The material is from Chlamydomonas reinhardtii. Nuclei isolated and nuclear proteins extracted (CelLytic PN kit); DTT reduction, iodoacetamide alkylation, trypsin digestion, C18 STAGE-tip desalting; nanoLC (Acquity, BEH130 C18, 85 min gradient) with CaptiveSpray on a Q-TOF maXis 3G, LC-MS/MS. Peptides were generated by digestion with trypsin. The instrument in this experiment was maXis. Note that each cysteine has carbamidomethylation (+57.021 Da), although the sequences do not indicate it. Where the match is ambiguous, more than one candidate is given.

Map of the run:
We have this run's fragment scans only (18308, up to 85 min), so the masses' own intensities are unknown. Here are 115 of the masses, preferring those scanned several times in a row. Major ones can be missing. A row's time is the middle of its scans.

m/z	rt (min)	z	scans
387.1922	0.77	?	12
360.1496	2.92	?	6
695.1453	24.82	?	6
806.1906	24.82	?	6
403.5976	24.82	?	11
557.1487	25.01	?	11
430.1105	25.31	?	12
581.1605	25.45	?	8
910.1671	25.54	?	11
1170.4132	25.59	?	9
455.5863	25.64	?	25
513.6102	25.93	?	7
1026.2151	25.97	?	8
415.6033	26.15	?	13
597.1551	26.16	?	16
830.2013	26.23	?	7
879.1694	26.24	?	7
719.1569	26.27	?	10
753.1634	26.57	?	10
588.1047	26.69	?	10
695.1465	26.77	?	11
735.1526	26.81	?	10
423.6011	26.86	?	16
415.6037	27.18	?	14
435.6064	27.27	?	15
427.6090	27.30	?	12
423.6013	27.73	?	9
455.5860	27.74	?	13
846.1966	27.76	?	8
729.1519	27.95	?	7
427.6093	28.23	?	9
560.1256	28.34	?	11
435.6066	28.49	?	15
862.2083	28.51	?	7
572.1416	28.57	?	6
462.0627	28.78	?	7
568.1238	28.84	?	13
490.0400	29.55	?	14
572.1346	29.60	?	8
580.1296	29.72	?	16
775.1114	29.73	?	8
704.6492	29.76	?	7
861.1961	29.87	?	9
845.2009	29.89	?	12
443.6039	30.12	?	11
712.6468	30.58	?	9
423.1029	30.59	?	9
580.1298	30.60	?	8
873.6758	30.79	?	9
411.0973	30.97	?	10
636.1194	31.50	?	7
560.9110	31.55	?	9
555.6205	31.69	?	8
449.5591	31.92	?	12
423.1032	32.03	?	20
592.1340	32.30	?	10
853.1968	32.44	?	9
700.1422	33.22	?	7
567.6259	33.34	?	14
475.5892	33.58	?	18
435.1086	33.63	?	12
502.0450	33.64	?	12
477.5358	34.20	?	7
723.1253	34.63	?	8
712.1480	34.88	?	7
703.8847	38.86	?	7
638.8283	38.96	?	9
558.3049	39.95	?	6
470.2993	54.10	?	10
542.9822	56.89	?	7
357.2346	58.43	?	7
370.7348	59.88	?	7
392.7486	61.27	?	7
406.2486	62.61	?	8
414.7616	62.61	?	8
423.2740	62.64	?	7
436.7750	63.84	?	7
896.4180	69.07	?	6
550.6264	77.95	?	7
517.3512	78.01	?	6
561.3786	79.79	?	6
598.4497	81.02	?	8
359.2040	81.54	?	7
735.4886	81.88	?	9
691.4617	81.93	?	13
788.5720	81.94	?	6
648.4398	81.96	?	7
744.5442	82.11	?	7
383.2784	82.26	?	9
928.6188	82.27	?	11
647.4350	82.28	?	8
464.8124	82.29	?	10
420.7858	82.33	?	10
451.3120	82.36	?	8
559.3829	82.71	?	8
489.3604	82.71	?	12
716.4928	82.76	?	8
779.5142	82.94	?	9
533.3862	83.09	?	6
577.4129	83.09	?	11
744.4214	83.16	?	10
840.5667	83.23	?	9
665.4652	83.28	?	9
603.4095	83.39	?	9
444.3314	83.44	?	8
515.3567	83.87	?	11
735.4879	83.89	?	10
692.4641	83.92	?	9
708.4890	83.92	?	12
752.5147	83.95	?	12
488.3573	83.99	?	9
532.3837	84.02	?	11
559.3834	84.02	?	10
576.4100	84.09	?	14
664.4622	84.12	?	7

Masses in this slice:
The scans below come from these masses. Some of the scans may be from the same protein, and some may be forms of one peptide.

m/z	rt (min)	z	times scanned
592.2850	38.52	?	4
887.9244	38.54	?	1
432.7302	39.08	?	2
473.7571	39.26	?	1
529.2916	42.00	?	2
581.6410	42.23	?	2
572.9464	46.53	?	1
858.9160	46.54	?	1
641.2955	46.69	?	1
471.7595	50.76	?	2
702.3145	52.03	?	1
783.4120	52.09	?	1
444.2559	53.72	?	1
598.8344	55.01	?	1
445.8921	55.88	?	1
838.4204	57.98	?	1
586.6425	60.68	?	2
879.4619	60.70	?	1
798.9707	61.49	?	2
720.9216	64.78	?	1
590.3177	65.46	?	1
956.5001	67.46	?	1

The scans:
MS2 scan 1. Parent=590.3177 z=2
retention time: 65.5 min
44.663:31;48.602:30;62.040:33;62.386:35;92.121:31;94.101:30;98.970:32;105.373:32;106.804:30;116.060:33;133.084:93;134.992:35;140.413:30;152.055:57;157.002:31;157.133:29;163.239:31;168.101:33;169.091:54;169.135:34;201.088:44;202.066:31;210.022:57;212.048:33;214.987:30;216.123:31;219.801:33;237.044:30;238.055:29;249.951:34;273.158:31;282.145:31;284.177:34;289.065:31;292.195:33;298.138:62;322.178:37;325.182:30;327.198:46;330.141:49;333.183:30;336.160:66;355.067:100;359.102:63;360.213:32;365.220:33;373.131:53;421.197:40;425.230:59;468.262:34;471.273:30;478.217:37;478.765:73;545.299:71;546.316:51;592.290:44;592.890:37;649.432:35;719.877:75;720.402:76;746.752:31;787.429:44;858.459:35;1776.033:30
Ion assignments: 545.30 = y4, 787.43 = y6 +EL, 858.46 = y7 +A, 322.18 = b3 +(-17.03)-QLP
Rank 1: (-17.03)-QLPAELQELR
Conf.: 90%
Protein: Uncharacterized protein (CHLRE_06g260850v5, A8HXG8)

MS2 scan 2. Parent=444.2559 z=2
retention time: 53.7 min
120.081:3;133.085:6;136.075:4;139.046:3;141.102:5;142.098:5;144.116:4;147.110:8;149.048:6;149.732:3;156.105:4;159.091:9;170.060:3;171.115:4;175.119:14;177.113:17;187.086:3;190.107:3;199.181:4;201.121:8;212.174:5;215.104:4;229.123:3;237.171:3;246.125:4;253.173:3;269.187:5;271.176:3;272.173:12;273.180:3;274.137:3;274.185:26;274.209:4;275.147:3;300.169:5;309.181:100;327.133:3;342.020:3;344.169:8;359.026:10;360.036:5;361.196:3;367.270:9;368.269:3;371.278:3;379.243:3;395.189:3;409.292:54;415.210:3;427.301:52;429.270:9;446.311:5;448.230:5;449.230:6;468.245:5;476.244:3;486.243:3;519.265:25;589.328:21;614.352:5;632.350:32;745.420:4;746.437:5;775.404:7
Ion assignments: 175.12 = y1 +R, 361.20 = y2 +W, 448.23 = y3 +S, 519.27 = y4 +A, 632.35 = y5 +L, 344.17 = y2-NH3, 159.09 = Imm-W
Rank 1: AAILASWR
Conf.: 90%
Protein: Sfi1 spindle body domain-containing protein (CHLRE_04g215800v5, A0A2K3DTQ9)

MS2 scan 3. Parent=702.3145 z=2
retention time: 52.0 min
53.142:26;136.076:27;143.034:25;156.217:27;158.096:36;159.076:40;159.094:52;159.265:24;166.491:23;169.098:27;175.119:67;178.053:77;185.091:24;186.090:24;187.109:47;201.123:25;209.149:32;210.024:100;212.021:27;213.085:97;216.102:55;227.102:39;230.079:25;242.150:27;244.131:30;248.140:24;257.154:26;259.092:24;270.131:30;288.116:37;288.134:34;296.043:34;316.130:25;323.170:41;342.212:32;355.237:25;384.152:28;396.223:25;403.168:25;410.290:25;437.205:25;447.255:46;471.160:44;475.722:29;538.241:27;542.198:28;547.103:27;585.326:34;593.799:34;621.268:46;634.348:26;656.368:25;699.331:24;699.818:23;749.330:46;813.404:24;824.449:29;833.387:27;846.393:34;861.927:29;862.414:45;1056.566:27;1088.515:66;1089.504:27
Ion assignments: 175.12 = y1 +R, 1088.52 = y10, 316.13 = b2 +WE, 288.13 = a2, 159.09 = Imm-W
Rank 1: WEAGQVAGWEDR
Conf.: 60%
Other possibilities: other [40%]
Protein: Splicing factor 3a, subunit 3 (CHLRE_06g297750v5, A0A2K3DQQ7), if the peptide is right

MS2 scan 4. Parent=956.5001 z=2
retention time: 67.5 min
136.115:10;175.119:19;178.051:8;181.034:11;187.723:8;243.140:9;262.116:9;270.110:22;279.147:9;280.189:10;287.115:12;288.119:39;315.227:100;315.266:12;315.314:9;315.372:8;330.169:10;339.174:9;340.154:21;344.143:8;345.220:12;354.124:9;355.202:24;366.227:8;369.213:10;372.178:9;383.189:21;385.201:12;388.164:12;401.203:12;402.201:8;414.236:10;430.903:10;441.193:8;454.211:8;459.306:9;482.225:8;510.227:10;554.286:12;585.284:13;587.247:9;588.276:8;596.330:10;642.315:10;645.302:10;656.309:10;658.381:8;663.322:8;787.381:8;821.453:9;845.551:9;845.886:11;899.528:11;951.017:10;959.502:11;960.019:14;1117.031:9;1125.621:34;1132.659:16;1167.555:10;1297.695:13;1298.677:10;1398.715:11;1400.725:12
Ion assignments: 175.12 = y1 +R, 345.22 = y3 +GL, 658.38 = y6 +AEL, 899.53 = y8 +LQ, 1125.62 = y10 +PE, 1297.70 = y12 +GD, 1398.72 = y13 +T, 288.12 = b3 +ADT, 401.20 = b4 +L, 787.38 = b8, 270.11 = b3-H2O, 383.19 = b4-H2O
Rank 1: ADTLLTGDPELQAELGLR
Conf.: 99%
Protein: Uncharacterized protein (CHLRE_03g149851v5, A0A2K3DVL6)

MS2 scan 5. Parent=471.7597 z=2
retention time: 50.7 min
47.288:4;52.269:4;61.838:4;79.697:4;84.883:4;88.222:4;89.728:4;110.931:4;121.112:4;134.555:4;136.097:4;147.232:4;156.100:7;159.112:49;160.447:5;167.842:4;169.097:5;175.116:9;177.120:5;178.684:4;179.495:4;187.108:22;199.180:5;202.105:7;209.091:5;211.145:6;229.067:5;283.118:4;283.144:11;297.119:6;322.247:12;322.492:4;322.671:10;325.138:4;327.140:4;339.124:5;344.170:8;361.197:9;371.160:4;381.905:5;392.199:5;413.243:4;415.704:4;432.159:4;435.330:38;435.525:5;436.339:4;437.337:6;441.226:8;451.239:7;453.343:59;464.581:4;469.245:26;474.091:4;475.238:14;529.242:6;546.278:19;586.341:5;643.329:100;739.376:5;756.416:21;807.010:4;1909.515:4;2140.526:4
Ion assignments: 175.12 = y1 +R, 361.20 = y2 +W, 475.24 = y3 +N, 546.28 = y4 +A, 643.33 = y5 +P, 756.42 = y6 +L, 187.11 = b2 +SV, 344.17 = y2-NH3, 529.24 = y4-NH3, 739.38 = y6-NH3, 169.10 = b2-H2O, 159.11 = a2, 211.15 = int. LP
Rank 1: SVLPANWR
Conf.: 99%
Protein: Uncharacterized protein (CHLRE_10g436550v5, A0A2K3DA85)

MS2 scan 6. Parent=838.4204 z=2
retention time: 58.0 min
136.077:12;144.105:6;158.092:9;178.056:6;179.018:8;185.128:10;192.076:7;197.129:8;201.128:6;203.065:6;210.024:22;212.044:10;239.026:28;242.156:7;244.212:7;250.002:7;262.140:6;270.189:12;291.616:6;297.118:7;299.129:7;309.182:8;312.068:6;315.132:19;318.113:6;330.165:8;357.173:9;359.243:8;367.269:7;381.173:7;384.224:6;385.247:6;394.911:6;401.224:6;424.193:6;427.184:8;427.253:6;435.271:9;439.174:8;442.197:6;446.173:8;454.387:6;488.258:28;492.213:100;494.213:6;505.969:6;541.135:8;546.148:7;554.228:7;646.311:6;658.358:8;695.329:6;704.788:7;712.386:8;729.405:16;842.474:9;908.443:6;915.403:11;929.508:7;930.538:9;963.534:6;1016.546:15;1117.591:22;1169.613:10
Ion assignments: 488.26 = y6, 658.36 = y8 +GL, 729.41 = y9 +A, 842.47 = y10 +L, 929.51 = y11 +S, 1016.55 = y12 +S, 1117.59 = y13 +T, 318.11 = b3 +MAD, 446.17 = b4 +Q, 158.09 = y1-NH3, 712.39 = y9-NH3, 357.17 = int. DQL
Rank 1: MADQLTSSLAGLGGAGAR
Conf.: 99%
Protein: Uncharacterized protein (CHLRE_06g260850v5, A8HXG8)

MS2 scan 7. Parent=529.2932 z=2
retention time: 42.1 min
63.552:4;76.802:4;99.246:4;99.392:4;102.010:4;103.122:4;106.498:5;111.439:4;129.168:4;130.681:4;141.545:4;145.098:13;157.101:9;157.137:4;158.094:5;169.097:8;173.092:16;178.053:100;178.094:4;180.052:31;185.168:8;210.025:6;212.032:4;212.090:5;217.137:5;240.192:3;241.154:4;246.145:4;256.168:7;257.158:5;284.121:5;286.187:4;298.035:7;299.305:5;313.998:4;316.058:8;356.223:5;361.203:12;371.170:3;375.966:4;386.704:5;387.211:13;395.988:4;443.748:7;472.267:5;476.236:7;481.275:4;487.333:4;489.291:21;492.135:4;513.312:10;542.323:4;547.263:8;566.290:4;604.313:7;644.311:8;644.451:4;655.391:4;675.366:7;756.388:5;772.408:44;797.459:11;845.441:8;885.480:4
Ion assignments: 489.29 = y3 +WRK, 604.31 = y4 +D, 675.37 = y5 +A, 772.41 = y6 +P, 386.70 = y6^2, 885.48 = y7 +L, 173.09 = b2 +TA, 286.19 = y2-NH3, 472.27 = y3-NH3, 145.10 = a2, 284.12 = int. PAD
Rank 1: TALPADWRK
Conf.: 99%
Protein: Uncharacterized protein (CHLRE_10g436550v5, A0A2K3DA85)

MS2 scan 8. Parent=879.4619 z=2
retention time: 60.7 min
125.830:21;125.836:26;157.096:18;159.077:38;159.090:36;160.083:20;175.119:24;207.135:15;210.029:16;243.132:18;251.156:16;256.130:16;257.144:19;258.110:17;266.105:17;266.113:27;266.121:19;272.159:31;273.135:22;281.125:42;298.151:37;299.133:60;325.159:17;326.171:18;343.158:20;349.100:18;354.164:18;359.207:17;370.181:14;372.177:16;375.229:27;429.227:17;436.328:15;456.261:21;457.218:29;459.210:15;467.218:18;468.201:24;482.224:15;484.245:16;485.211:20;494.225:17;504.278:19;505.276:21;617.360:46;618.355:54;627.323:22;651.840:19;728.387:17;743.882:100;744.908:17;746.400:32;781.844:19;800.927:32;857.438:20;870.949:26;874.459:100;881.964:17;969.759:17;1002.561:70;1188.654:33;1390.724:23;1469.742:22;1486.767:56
Ion assignments: 175.12 = y1 +R, 375.23 = y3 +SL, 504.28 = y4 +E, 617.36 = y5 +L, 746.40 = y6 +E, 874.46 = y7 +Q, 1002.56 = y8 +K, 1188.65 = y9 +W, 651.84 = y10^2 +N, 1486.77 = y12 +PS, 743.88 = y12^2, 159.08 = b2 +SA, 272.16 = b3 +L, 728.39 = y6-H2O, 857.44 = y7-NH3, 429.23 = y7-NH3^2, 1469.74 = y12-NH3, 870.95 = precursor-NH3^2, 243.13 = int. EL, 258.11 = int. QE, 281.13 = int. PSN-H2O, 299.13 = int. PSN, 354.16 = int. ELE-H2O, 372.18 = int. ELE, 459.21 = int. ELES, 485.21 = int. PSNW, 159.09 = Imm-W
Rank 1: SALPSNWKQELESLR
Conf.: 99%
Protein: Uncharacterized protein (CHLRE_10g436550v5, A0A2K3DA85)

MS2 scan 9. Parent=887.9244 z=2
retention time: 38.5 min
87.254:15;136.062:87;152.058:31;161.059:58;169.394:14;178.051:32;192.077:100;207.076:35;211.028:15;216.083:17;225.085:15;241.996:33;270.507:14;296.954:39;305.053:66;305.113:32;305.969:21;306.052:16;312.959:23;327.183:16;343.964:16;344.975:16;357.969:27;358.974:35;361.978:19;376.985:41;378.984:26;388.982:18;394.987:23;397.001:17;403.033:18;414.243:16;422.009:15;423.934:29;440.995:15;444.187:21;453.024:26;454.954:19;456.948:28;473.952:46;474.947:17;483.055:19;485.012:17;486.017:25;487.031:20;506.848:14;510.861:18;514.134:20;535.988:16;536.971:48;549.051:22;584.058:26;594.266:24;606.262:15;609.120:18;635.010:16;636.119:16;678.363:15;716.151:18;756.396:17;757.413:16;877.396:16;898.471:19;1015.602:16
Ion assignments: 414.24 = y4, 756.40 = y8, 898.47 = y10 +AA, 606.26 = b6, 877.40 = b8 +RD, 594.27 = b12^2
Rank 1: SSSASWRDAAPASSAPAR
Conf.: 90%
Protein: Uncharacterized protein (CHLRE_10g436550v5, A0A2K3DA85)

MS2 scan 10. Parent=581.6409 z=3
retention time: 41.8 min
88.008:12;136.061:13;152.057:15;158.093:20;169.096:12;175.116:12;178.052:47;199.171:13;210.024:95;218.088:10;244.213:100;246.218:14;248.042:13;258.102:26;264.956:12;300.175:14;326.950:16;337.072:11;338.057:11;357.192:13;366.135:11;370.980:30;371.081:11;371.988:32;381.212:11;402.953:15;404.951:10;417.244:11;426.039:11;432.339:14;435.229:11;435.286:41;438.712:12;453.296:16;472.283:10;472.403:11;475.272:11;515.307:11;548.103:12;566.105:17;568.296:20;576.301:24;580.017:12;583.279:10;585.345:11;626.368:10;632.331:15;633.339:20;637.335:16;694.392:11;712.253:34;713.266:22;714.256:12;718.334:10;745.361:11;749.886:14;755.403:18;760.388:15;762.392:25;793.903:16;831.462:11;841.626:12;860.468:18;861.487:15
Ion assignments: 175.12 = y1 +R, 637.34 = y11^2, 793.90 = y14^2 +AEL, 357.19 = b3 +RAE, 626.37 = b6 +LVG, 755.40 = b7 +E, 158.09 = y1-NH3, 749.89 = y13-NH3^2
Rank 1: RAELVGELDREQTAR
Conf.: 90%
Protein: Uncharacterized protein (CHLRE_03g158150v5, A0A2K3DW67)

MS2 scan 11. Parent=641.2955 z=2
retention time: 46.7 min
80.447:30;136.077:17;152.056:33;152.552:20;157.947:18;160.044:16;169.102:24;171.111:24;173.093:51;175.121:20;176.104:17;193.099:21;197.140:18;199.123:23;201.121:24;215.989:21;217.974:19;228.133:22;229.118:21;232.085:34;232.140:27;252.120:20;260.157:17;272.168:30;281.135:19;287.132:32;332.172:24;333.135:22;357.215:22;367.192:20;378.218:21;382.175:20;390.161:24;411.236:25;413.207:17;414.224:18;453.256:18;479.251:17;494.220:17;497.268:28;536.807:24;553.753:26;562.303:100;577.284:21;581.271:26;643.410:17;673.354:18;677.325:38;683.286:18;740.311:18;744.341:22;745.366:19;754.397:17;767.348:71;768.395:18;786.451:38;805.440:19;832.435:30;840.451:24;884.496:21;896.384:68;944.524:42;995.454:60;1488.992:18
Ion assignments: 175.12 = y1 +R, 232.14 = y2 +G, 581.27 = y5 +GYE, 767.35 = y6 +W, 896.38 = y7 +E, 995.45 = y8 +V, 287.13 = b3 +SAQ, 553.75 = y9-NH3^2, 136.08 = Imm-Y
Rank 1: SAQVEWGYEGR
Conf.: 99%
Protein: CCHC-type domain-containing protein (CHLRE_01g013800v5, A0A2K3E5M1)

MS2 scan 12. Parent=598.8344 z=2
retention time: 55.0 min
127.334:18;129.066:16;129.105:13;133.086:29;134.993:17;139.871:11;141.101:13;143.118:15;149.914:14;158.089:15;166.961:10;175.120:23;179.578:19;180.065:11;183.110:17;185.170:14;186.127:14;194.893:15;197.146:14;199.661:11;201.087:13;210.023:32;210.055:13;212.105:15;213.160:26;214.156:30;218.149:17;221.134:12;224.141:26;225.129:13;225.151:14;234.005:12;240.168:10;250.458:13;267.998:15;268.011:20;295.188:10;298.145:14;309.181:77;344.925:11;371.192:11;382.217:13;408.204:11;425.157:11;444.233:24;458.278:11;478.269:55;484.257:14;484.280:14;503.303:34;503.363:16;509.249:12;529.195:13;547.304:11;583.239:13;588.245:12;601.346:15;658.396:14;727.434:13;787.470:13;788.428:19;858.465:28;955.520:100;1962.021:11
Ion assignments: 175.12 = y1 +R, 658.40 = y5, 858.47 = y7 +AE, 955.52 = y8 +P, 478.27 = y8^2, 224.14 = b2-H2O, 214.16 = a2, 371.19 = int. ELQ, 484.28 = int. LQEL
Rank 1: QLPAELQELR
Conf.: 90%
Protein: Uncharacterized protein (CHLRE_06g260850v5, A8HXG8)

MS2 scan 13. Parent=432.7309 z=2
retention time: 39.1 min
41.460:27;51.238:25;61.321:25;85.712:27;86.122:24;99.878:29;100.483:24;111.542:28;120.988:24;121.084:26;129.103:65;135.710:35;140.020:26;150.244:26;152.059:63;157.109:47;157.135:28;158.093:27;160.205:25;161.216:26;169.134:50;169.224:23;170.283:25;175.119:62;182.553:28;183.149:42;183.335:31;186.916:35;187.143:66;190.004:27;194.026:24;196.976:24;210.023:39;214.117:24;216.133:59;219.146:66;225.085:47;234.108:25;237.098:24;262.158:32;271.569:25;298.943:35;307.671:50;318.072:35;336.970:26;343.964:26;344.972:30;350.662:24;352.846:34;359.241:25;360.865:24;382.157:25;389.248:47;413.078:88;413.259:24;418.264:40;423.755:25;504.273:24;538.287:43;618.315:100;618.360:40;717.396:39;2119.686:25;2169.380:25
Ion assignments: 175.12 = y1 +R, 389.25 = y3 +TI, 504.27 = y4 +D, 618.32 = y5 +N, 157.11 = y1-H2O, 158.09 = y1-NH3, 219.15 = a2
Rank 1: FVNDTIR
Conf.: 98%
Protein: Cwf15/Cwc15 cell cycle control protein (CHLRE_24g755447v5, A0A2K3CN43)

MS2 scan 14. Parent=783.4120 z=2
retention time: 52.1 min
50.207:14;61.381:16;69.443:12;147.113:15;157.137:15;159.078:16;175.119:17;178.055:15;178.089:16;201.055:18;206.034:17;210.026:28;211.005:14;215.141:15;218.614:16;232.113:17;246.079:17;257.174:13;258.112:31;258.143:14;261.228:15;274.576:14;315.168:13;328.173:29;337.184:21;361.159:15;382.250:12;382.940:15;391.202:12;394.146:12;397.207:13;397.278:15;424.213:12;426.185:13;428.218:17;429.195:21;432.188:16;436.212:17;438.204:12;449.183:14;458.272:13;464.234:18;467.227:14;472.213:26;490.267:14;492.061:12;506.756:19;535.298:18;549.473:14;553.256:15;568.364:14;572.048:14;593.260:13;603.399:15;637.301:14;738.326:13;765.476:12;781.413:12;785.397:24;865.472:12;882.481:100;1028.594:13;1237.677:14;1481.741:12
Ion assignments: 175.12 = y1 +R, 458.27 = y4 +SPV, 882.48 = y9, 781.41 = b7, 553.26 = b5-H2O
Rank 1: EAQELLPGGVNSPVR
Conf.: 65%
Other possibilities: other [35%]
Protein: Glutamate-1-semialdehyde 2,1-aminomutase, chloroplastic (GSA, Q39566), if the peptide is right

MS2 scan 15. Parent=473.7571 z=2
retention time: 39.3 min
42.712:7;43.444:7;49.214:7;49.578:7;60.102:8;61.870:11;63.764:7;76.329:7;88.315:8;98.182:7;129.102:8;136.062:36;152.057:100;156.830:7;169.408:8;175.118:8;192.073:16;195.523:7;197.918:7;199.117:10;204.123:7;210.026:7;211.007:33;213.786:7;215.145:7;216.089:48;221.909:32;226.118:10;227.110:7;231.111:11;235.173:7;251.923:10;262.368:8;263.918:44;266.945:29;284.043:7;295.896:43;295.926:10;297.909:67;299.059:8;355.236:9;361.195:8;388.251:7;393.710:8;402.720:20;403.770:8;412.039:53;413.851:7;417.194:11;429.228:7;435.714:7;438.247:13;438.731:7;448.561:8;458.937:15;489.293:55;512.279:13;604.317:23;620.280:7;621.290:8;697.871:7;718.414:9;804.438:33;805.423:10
Ion assignments: 175.12 = y1 +R, 361.20 = y2 +W, 489.29 = y3 +K, 604.32 = y4 +D, 804.44 = y6 +SL, 402.72 = y6^2, 438.25 = y7^2 +A, 393.71 = y6-H2O^2, 429.23 = y7-H2O^2
Rank 1: AASLDKWR
Conf.: 99%
Protein: Uncharacterized protein (CHLRE_03g158150v5, A0A2K3DW67)

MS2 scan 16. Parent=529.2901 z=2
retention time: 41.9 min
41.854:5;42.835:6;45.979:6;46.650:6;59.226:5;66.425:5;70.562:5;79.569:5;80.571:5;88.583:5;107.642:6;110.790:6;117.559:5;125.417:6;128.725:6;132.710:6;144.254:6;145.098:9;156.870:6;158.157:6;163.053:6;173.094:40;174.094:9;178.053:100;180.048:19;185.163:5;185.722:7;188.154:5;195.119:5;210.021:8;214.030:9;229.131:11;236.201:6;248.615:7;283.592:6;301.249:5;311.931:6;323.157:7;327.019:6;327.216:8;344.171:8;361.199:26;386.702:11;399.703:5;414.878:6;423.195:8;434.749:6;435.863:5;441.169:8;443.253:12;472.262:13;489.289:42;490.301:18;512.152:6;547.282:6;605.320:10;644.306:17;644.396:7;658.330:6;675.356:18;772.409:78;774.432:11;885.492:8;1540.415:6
Same precursor as scan 7 and at about the same time. Recurring here: that scan's b2, y3, y5, y6, y6^2 and y7.
Ion assignments: 489.29 = y3 +WRK, 675.36 = y5 +AD, 772.41 = y6 +P, 386.70 = y6^2, 885.49 = y7 +L, 443.25 = y7^2, 173.09 = b2 +TA, 472.26 = y3-NH3, 658.33 = y5-NH3, 145.10 = a2
Rank 1: TALPADWRK
Conf.: 95%
Protein: Uncharacterized protein (CHLRE_10g436550v5, A0A2K3DA85)

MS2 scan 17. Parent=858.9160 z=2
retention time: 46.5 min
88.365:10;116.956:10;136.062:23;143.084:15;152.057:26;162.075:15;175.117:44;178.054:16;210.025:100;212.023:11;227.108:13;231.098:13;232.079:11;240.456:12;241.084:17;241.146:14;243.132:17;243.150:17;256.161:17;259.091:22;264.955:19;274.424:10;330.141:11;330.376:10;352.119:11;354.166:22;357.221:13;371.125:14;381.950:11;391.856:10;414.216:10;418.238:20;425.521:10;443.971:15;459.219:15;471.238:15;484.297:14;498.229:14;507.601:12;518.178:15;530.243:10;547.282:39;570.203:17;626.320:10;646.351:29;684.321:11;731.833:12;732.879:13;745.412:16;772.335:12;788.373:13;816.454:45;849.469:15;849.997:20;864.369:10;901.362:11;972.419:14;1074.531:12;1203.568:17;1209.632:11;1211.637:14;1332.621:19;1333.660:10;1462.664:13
Ion assignments: 175.12 = y1 +R, 418.24 = y3 +KD, 547.28 = y4 +E, 646.35 = y5 +V, 745.41 = y6 +V, 816.45 = y7 +A, 1074.53 = y9 +EE, 1203.57 = y10 +E, 1332.62 = y11 +E, 143.08 = b2 +AA, 256.16 = b3 +L, 772.34 = b7, 901.36 = b8 +E, 972.42 = b9 +A
Rank 1: AALEEEEEAVVEKDR
Conf.: 99%
Protein: Micro-fibrillar-associated protein 1 C-terminal domain-containing protein (CHLRE_05g232950v5, A0A2K3DRY1)

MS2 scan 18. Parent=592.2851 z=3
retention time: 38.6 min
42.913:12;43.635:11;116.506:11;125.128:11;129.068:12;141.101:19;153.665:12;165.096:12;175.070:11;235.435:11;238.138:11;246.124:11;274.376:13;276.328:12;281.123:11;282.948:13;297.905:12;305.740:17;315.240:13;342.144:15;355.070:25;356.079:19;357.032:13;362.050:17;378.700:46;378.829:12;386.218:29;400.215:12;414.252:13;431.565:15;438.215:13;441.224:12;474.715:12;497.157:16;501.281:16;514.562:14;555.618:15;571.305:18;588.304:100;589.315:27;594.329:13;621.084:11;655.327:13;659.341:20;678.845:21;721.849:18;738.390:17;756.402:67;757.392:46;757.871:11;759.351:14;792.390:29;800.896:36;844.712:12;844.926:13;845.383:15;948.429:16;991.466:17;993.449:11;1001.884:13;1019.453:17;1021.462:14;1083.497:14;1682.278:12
Ion assignments: 414.25 = y4, 501.28 = y5 +S, 588.30 = y6 +S, 659.34 = y7 +A, 756.40 = y8 +P, 378.70 = y8^2, 721.85 = y14^2, 757.39 = y15^2 +A, 800.90 = y16^2 +S, 175.07 = b2 +SS, 948.43 = b9, 474.72 = b9^2, 1019.45 = b10 +A, 738.39 = y8-H2O, 441.22 = y10-NH3^2, 792.39 = y16-NH3^2, 991.47 = a10
Rank 1: SSSASWRDAAPASSAPAR
Conf.: 99%
Protein: Uncharacterized protein (CHLRE_10g436550v5, A0A2K3DA85)

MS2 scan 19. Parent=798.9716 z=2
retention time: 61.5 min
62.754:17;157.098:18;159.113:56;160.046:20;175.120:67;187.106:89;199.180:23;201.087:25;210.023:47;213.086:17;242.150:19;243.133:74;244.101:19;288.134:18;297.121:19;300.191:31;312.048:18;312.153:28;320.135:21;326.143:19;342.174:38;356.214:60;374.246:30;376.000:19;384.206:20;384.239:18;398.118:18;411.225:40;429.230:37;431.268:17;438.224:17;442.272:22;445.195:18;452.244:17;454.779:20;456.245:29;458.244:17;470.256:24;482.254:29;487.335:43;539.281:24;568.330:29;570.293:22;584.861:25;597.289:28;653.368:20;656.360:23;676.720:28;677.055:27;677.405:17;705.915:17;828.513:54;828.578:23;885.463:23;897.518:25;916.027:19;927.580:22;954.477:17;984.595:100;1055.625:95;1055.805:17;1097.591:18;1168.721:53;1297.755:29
Ion assignments: 175.12 = y1 +R, 374.25 = y3 +AK, 487.34 = y4 +L, 828.51 = y7 +QNV, 927.58 = y8 +V, 984.60 = y9 +G, 1055.63 = y10 +A, 1168.72 = y11 +L, 584.86 = y11^2, 1297.76 = y12 +E, 705.92 = y13^2 +L, 187.11 = b2 +SV, 300.19 = b3 +L, 429.23 = b4 +E, 897.52 = b9, 411.23 = b4-H2O, 159.11 = a2, 157.10 = int. GV, 242.15 = int. LAG, 243.13 = int. LE
Rank 1: SVLELAGVQNVLAKR
Conf.: 99%
Protein: Uncharacterized protein (CHLRE_16g659950v5, A8J8M5)

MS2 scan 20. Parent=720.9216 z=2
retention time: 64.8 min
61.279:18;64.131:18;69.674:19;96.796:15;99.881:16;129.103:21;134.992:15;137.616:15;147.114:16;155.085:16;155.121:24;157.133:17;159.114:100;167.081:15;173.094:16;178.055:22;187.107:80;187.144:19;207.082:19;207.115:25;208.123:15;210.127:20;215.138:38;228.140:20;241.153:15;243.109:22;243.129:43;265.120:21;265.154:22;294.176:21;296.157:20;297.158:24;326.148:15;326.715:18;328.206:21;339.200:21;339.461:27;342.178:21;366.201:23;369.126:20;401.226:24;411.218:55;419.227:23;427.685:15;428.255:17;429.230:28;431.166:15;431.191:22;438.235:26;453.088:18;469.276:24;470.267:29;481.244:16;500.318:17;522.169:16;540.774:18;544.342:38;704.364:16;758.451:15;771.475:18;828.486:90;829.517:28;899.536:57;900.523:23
Against scan 19, the neutral mass is about 156.10 Da lighter. Recurring here: scan 19's b2 and b4. Moved by the same mass: scan 19's y8 to 771.48 (y7 here), y9 to 828.49 (y8 here), y10 to 899.54 (y9 here).
Ion assignments: 147.11 = y1 +K, 544.34 = y5, 771.48 = y7 +VQ, 828.49 = y8 +G, 899.54 = y9 +A, 187.11 = b2 +SV, 429.23 = b4 +LE, 129.10 = y1-H2O, 411.22 = b4-H2O, 159.11 = a2, 342.18 = int. VQN
Rank 1: SVLELAGVQNVLAK
Conf.: 99%
Protein: Uncharacterized protein (CHLRE_16g659950v5, A8J8M5)

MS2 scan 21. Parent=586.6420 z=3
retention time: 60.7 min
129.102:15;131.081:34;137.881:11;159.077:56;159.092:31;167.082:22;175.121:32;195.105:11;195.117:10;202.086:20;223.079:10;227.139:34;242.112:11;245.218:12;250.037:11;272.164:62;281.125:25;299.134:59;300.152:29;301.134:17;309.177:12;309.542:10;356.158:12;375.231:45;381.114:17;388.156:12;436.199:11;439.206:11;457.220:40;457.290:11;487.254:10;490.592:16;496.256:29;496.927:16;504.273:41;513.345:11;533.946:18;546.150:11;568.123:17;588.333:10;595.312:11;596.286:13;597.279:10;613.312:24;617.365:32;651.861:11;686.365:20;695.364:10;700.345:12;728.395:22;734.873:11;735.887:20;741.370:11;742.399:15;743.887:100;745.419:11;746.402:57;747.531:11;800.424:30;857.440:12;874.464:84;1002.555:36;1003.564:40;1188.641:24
The same neutral mass as scan 8, in a different charge state and at about the same time. The peaks in common include scan 8's y3, y4, y5, y6, y7, y8, y9 and y12^2.
Ion assignments: 175.12 = y1 +R, 375.23 = y3 +SL, 504.27 = y4 +E, 617.37 = y5 +L, 746.40 = y6 +E, 874.46 = y7 +Q, 1002.56 = y8 +K, 1188.64 = y9 +W, 695.36 = y11^2 +SN, 743.89 = y12^2 +P, 496.26 = y12^3, 800.42 = y13^2 +L, 159.08 = b2 +SA, 272.16 = b3 +L, 487.25 = y4-NH3, 728.40 = y6-H2O, 857.44 = y7-NH3, 686.37 = y11-H2O^2, 734.87 = y12-H2O^2, 131.08 = a2, 281.13 = int. PSN-H2O, 299.13 = int. PSN, 613.31 = int. PSNWK, 741.37 = int. PSNWKQ, 159.09 = Imm-W, 1003.56 = y8 M+1
Rank 1: SALPSNWKQELESLR
Conf.: 99%
Protein: Uncharacterized protein (CHLRE_10g436550v5, A0A2K3DA85)

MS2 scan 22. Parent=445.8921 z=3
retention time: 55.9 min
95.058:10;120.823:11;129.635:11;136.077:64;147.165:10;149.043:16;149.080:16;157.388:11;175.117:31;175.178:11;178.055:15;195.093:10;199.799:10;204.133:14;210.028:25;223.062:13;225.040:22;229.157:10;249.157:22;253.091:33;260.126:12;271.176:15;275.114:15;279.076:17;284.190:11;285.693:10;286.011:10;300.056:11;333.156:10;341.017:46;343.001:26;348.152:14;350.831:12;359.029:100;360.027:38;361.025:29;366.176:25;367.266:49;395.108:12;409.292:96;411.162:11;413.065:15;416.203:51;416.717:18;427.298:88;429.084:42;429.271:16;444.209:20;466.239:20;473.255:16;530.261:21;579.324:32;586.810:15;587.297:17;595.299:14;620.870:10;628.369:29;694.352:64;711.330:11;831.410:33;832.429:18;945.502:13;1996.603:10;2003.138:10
Ion assignments: 175.12 = y1 +R, 466.24 = y3 +YQ, 579.32 = y4 +L, 694.35 = y5 +D, 831.41 = y6 +H, 416.20 = y6^2, 530.26 = y8^2 +DL, 586.81 = y9^2 +L, 249.16 = a2, 366.18 = int. DLH, 136.08 = Imm-Y
Rank 1: YLDLHDLYQR
Conf.: 99%
Protein: Splicing factor 3a, subunit 3 (CHLRE_06g297750v5, A0A2K3DQQ7)

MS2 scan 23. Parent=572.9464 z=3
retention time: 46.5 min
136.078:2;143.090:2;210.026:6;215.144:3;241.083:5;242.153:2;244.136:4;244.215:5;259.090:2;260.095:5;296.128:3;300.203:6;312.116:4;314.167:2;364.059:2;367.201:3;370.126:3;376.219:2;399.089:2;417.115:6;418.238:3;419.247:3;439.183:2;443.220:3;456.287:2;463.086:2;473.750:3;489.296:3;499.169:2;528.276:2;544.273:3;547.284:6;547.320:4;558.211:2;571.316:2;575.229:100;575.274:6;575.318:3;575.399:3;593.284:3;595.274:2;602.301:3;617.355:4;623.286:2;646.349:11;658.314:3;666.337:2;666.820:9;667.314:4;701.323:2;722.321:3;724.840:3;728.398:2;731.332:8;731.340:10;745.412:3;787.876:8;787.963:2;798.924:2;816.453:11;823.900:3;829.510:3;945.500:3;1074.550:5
The same neutral mass as scan 17, in a different charge state and at about the same time. Shared peaks include scan 17's y3, y4, y5, y6, y7 and y9.
Ion assignments: 418.24 = y3 +KDR, 547.28 = y4 +E, 646.35 = y5 +V, 745.41 = y6 +V, 816.45 = y7 +A, 945.50 = y8 +E, 1074.55 = y9 +E, 602.30 = y10^2 +E, 666.82 = y11^2 +E, 731.34 = y12^2 +E, 787.88 = y13^2 +L, 728.40 = y6-NH3, 593.28 = y10-H2O^2, 658.31 = y11-NH3^2, 722.32 = y12-H2O^2, 367.20 = b4-H2O
Rank 1: AALEEEEEAVVEKDR
Conf.: 99%
Protein: Micro-fibrillar-associated protein 1 C-terminal domain-containing protein (CHLRE_05g232950v5, A0A2K3DRY1)

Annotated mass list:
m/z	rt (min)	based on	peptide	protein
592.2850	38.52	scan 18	SSSASWRDAAPASSAPAR	Uncharacterized protein (A0A2K3DA85)
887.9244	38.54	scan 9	SSSASWRDAAPASSAPAR	Uncharacterized protein (A0A2K3DA85)
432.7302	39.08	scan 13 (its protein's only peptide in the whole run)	FVNDTIR	Cwf15/Cwc15 cell cycle control protein (A0A2K3CN43) (rests on one peptide)
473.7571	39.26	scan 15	AASLDKWR	Uncharacterized protein (A0A2K3DW67)
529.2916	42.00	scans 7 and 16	TALPADWRK	Uncharacterized protein (A0A2K3DA85)
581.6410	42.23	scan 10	RAELVGELDREQTAR	Uncharacterized protein (A0A2K3DW67)
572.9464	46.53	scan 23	AALEEEEEAVVEKDR	Micro-fibrillar-associated protein 1 C-terminal domain-containing protein (A0A2K3DRY1)
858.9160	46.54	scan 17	AALEEEEEAVVEKDR	Micro-fibrillar-associated protein 1 C-terminal domain-containing protein (A0A2K3DRY1)
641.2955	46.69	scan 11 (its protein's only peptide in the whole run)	SAQVEWGYEGR	CCHC-type domain-containing protein (A0A2K3E5M1) (rests on one peptide)
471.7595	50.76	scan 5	SVLPANWR	Uncharacterized protein (A0A2K3DA85)
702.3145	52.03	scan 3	WEAGQVAGWEDR (uncertain)	Splicing factor 3a, subunit 3 (A0A2K3DQQ7), if the peptide is right
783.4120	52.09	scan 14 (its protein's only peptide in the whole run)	EAQELLPGGVNSPVR (uncertain)	GSA, if the peptide is right (rests on one peptide)
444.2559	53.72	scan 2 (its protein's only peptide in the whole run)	AAILASWR	Sfi1 spindle body domain-containing protein (A0A2K3DTQ9) (rests on one peptide)
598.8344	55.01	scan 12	QLPAELQELR	Uncharacterized protein (A8HXG8)
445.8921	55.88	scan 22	YLDLHDLYQR	Splicing factor 3a, subunit 3 (A0A2K3DQQ7)
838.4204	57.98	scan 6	MADQLTSSLAGLGGAGAR	Uncharacterized protein (A8HXG8)
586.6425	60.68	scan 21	SALPSNWKQELESLR	Uncharacterized protein (A0A2K3DA85)
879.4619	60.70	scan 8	SALPSNWKQELESLR	Uncharacterized protein (A0A2K3DA85)
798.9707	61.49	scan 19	SVLELAGVQNVLAKR	Uncharacterized protein (A8J8M5)
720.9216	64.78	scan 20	SVLELAGVQNVLAK	Uncharacterized protein (A8J8M5)
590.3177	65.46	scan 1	(-17.03)-QLPAELQELR	Uncharacterized protein (A8HXG8)
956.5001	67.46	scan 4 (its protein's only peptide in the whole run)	ADTLLTGDPELQAELGLR	Uncharacterized protein (A0A2K3DVL6) (rests on one peptide)

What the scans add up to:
- Scans 1, 6 and 12: 2 peptides of Uncharacterized protein (CHLRE_06g260850v5, A8HXG8). These scans cover residues 643-660 and 981-990 of its 1137 residues.
- Scans 5, 7, 8, 9, 16, 18 and 21: 4 peptides of Uncharacterized protein (CHLRE_10g436550v5, A0A2K3DA85). These scans cover residues 57-64, 89-106, 120-134 and 307-315 of its 317 residues.
- Scans 10 and 15: 2 peptides of Uncharacterized protein (CHLRE_03g158150v5, A0A2K3DW67). These scans cover residues 909-931 of its 1066 residues.
- Scans 19 and 20: 2 peptides of Uncharacterized protein (CHLRE_16g659950v5, A8J8M5). These scans cover residues 616-630 of its 673 residues.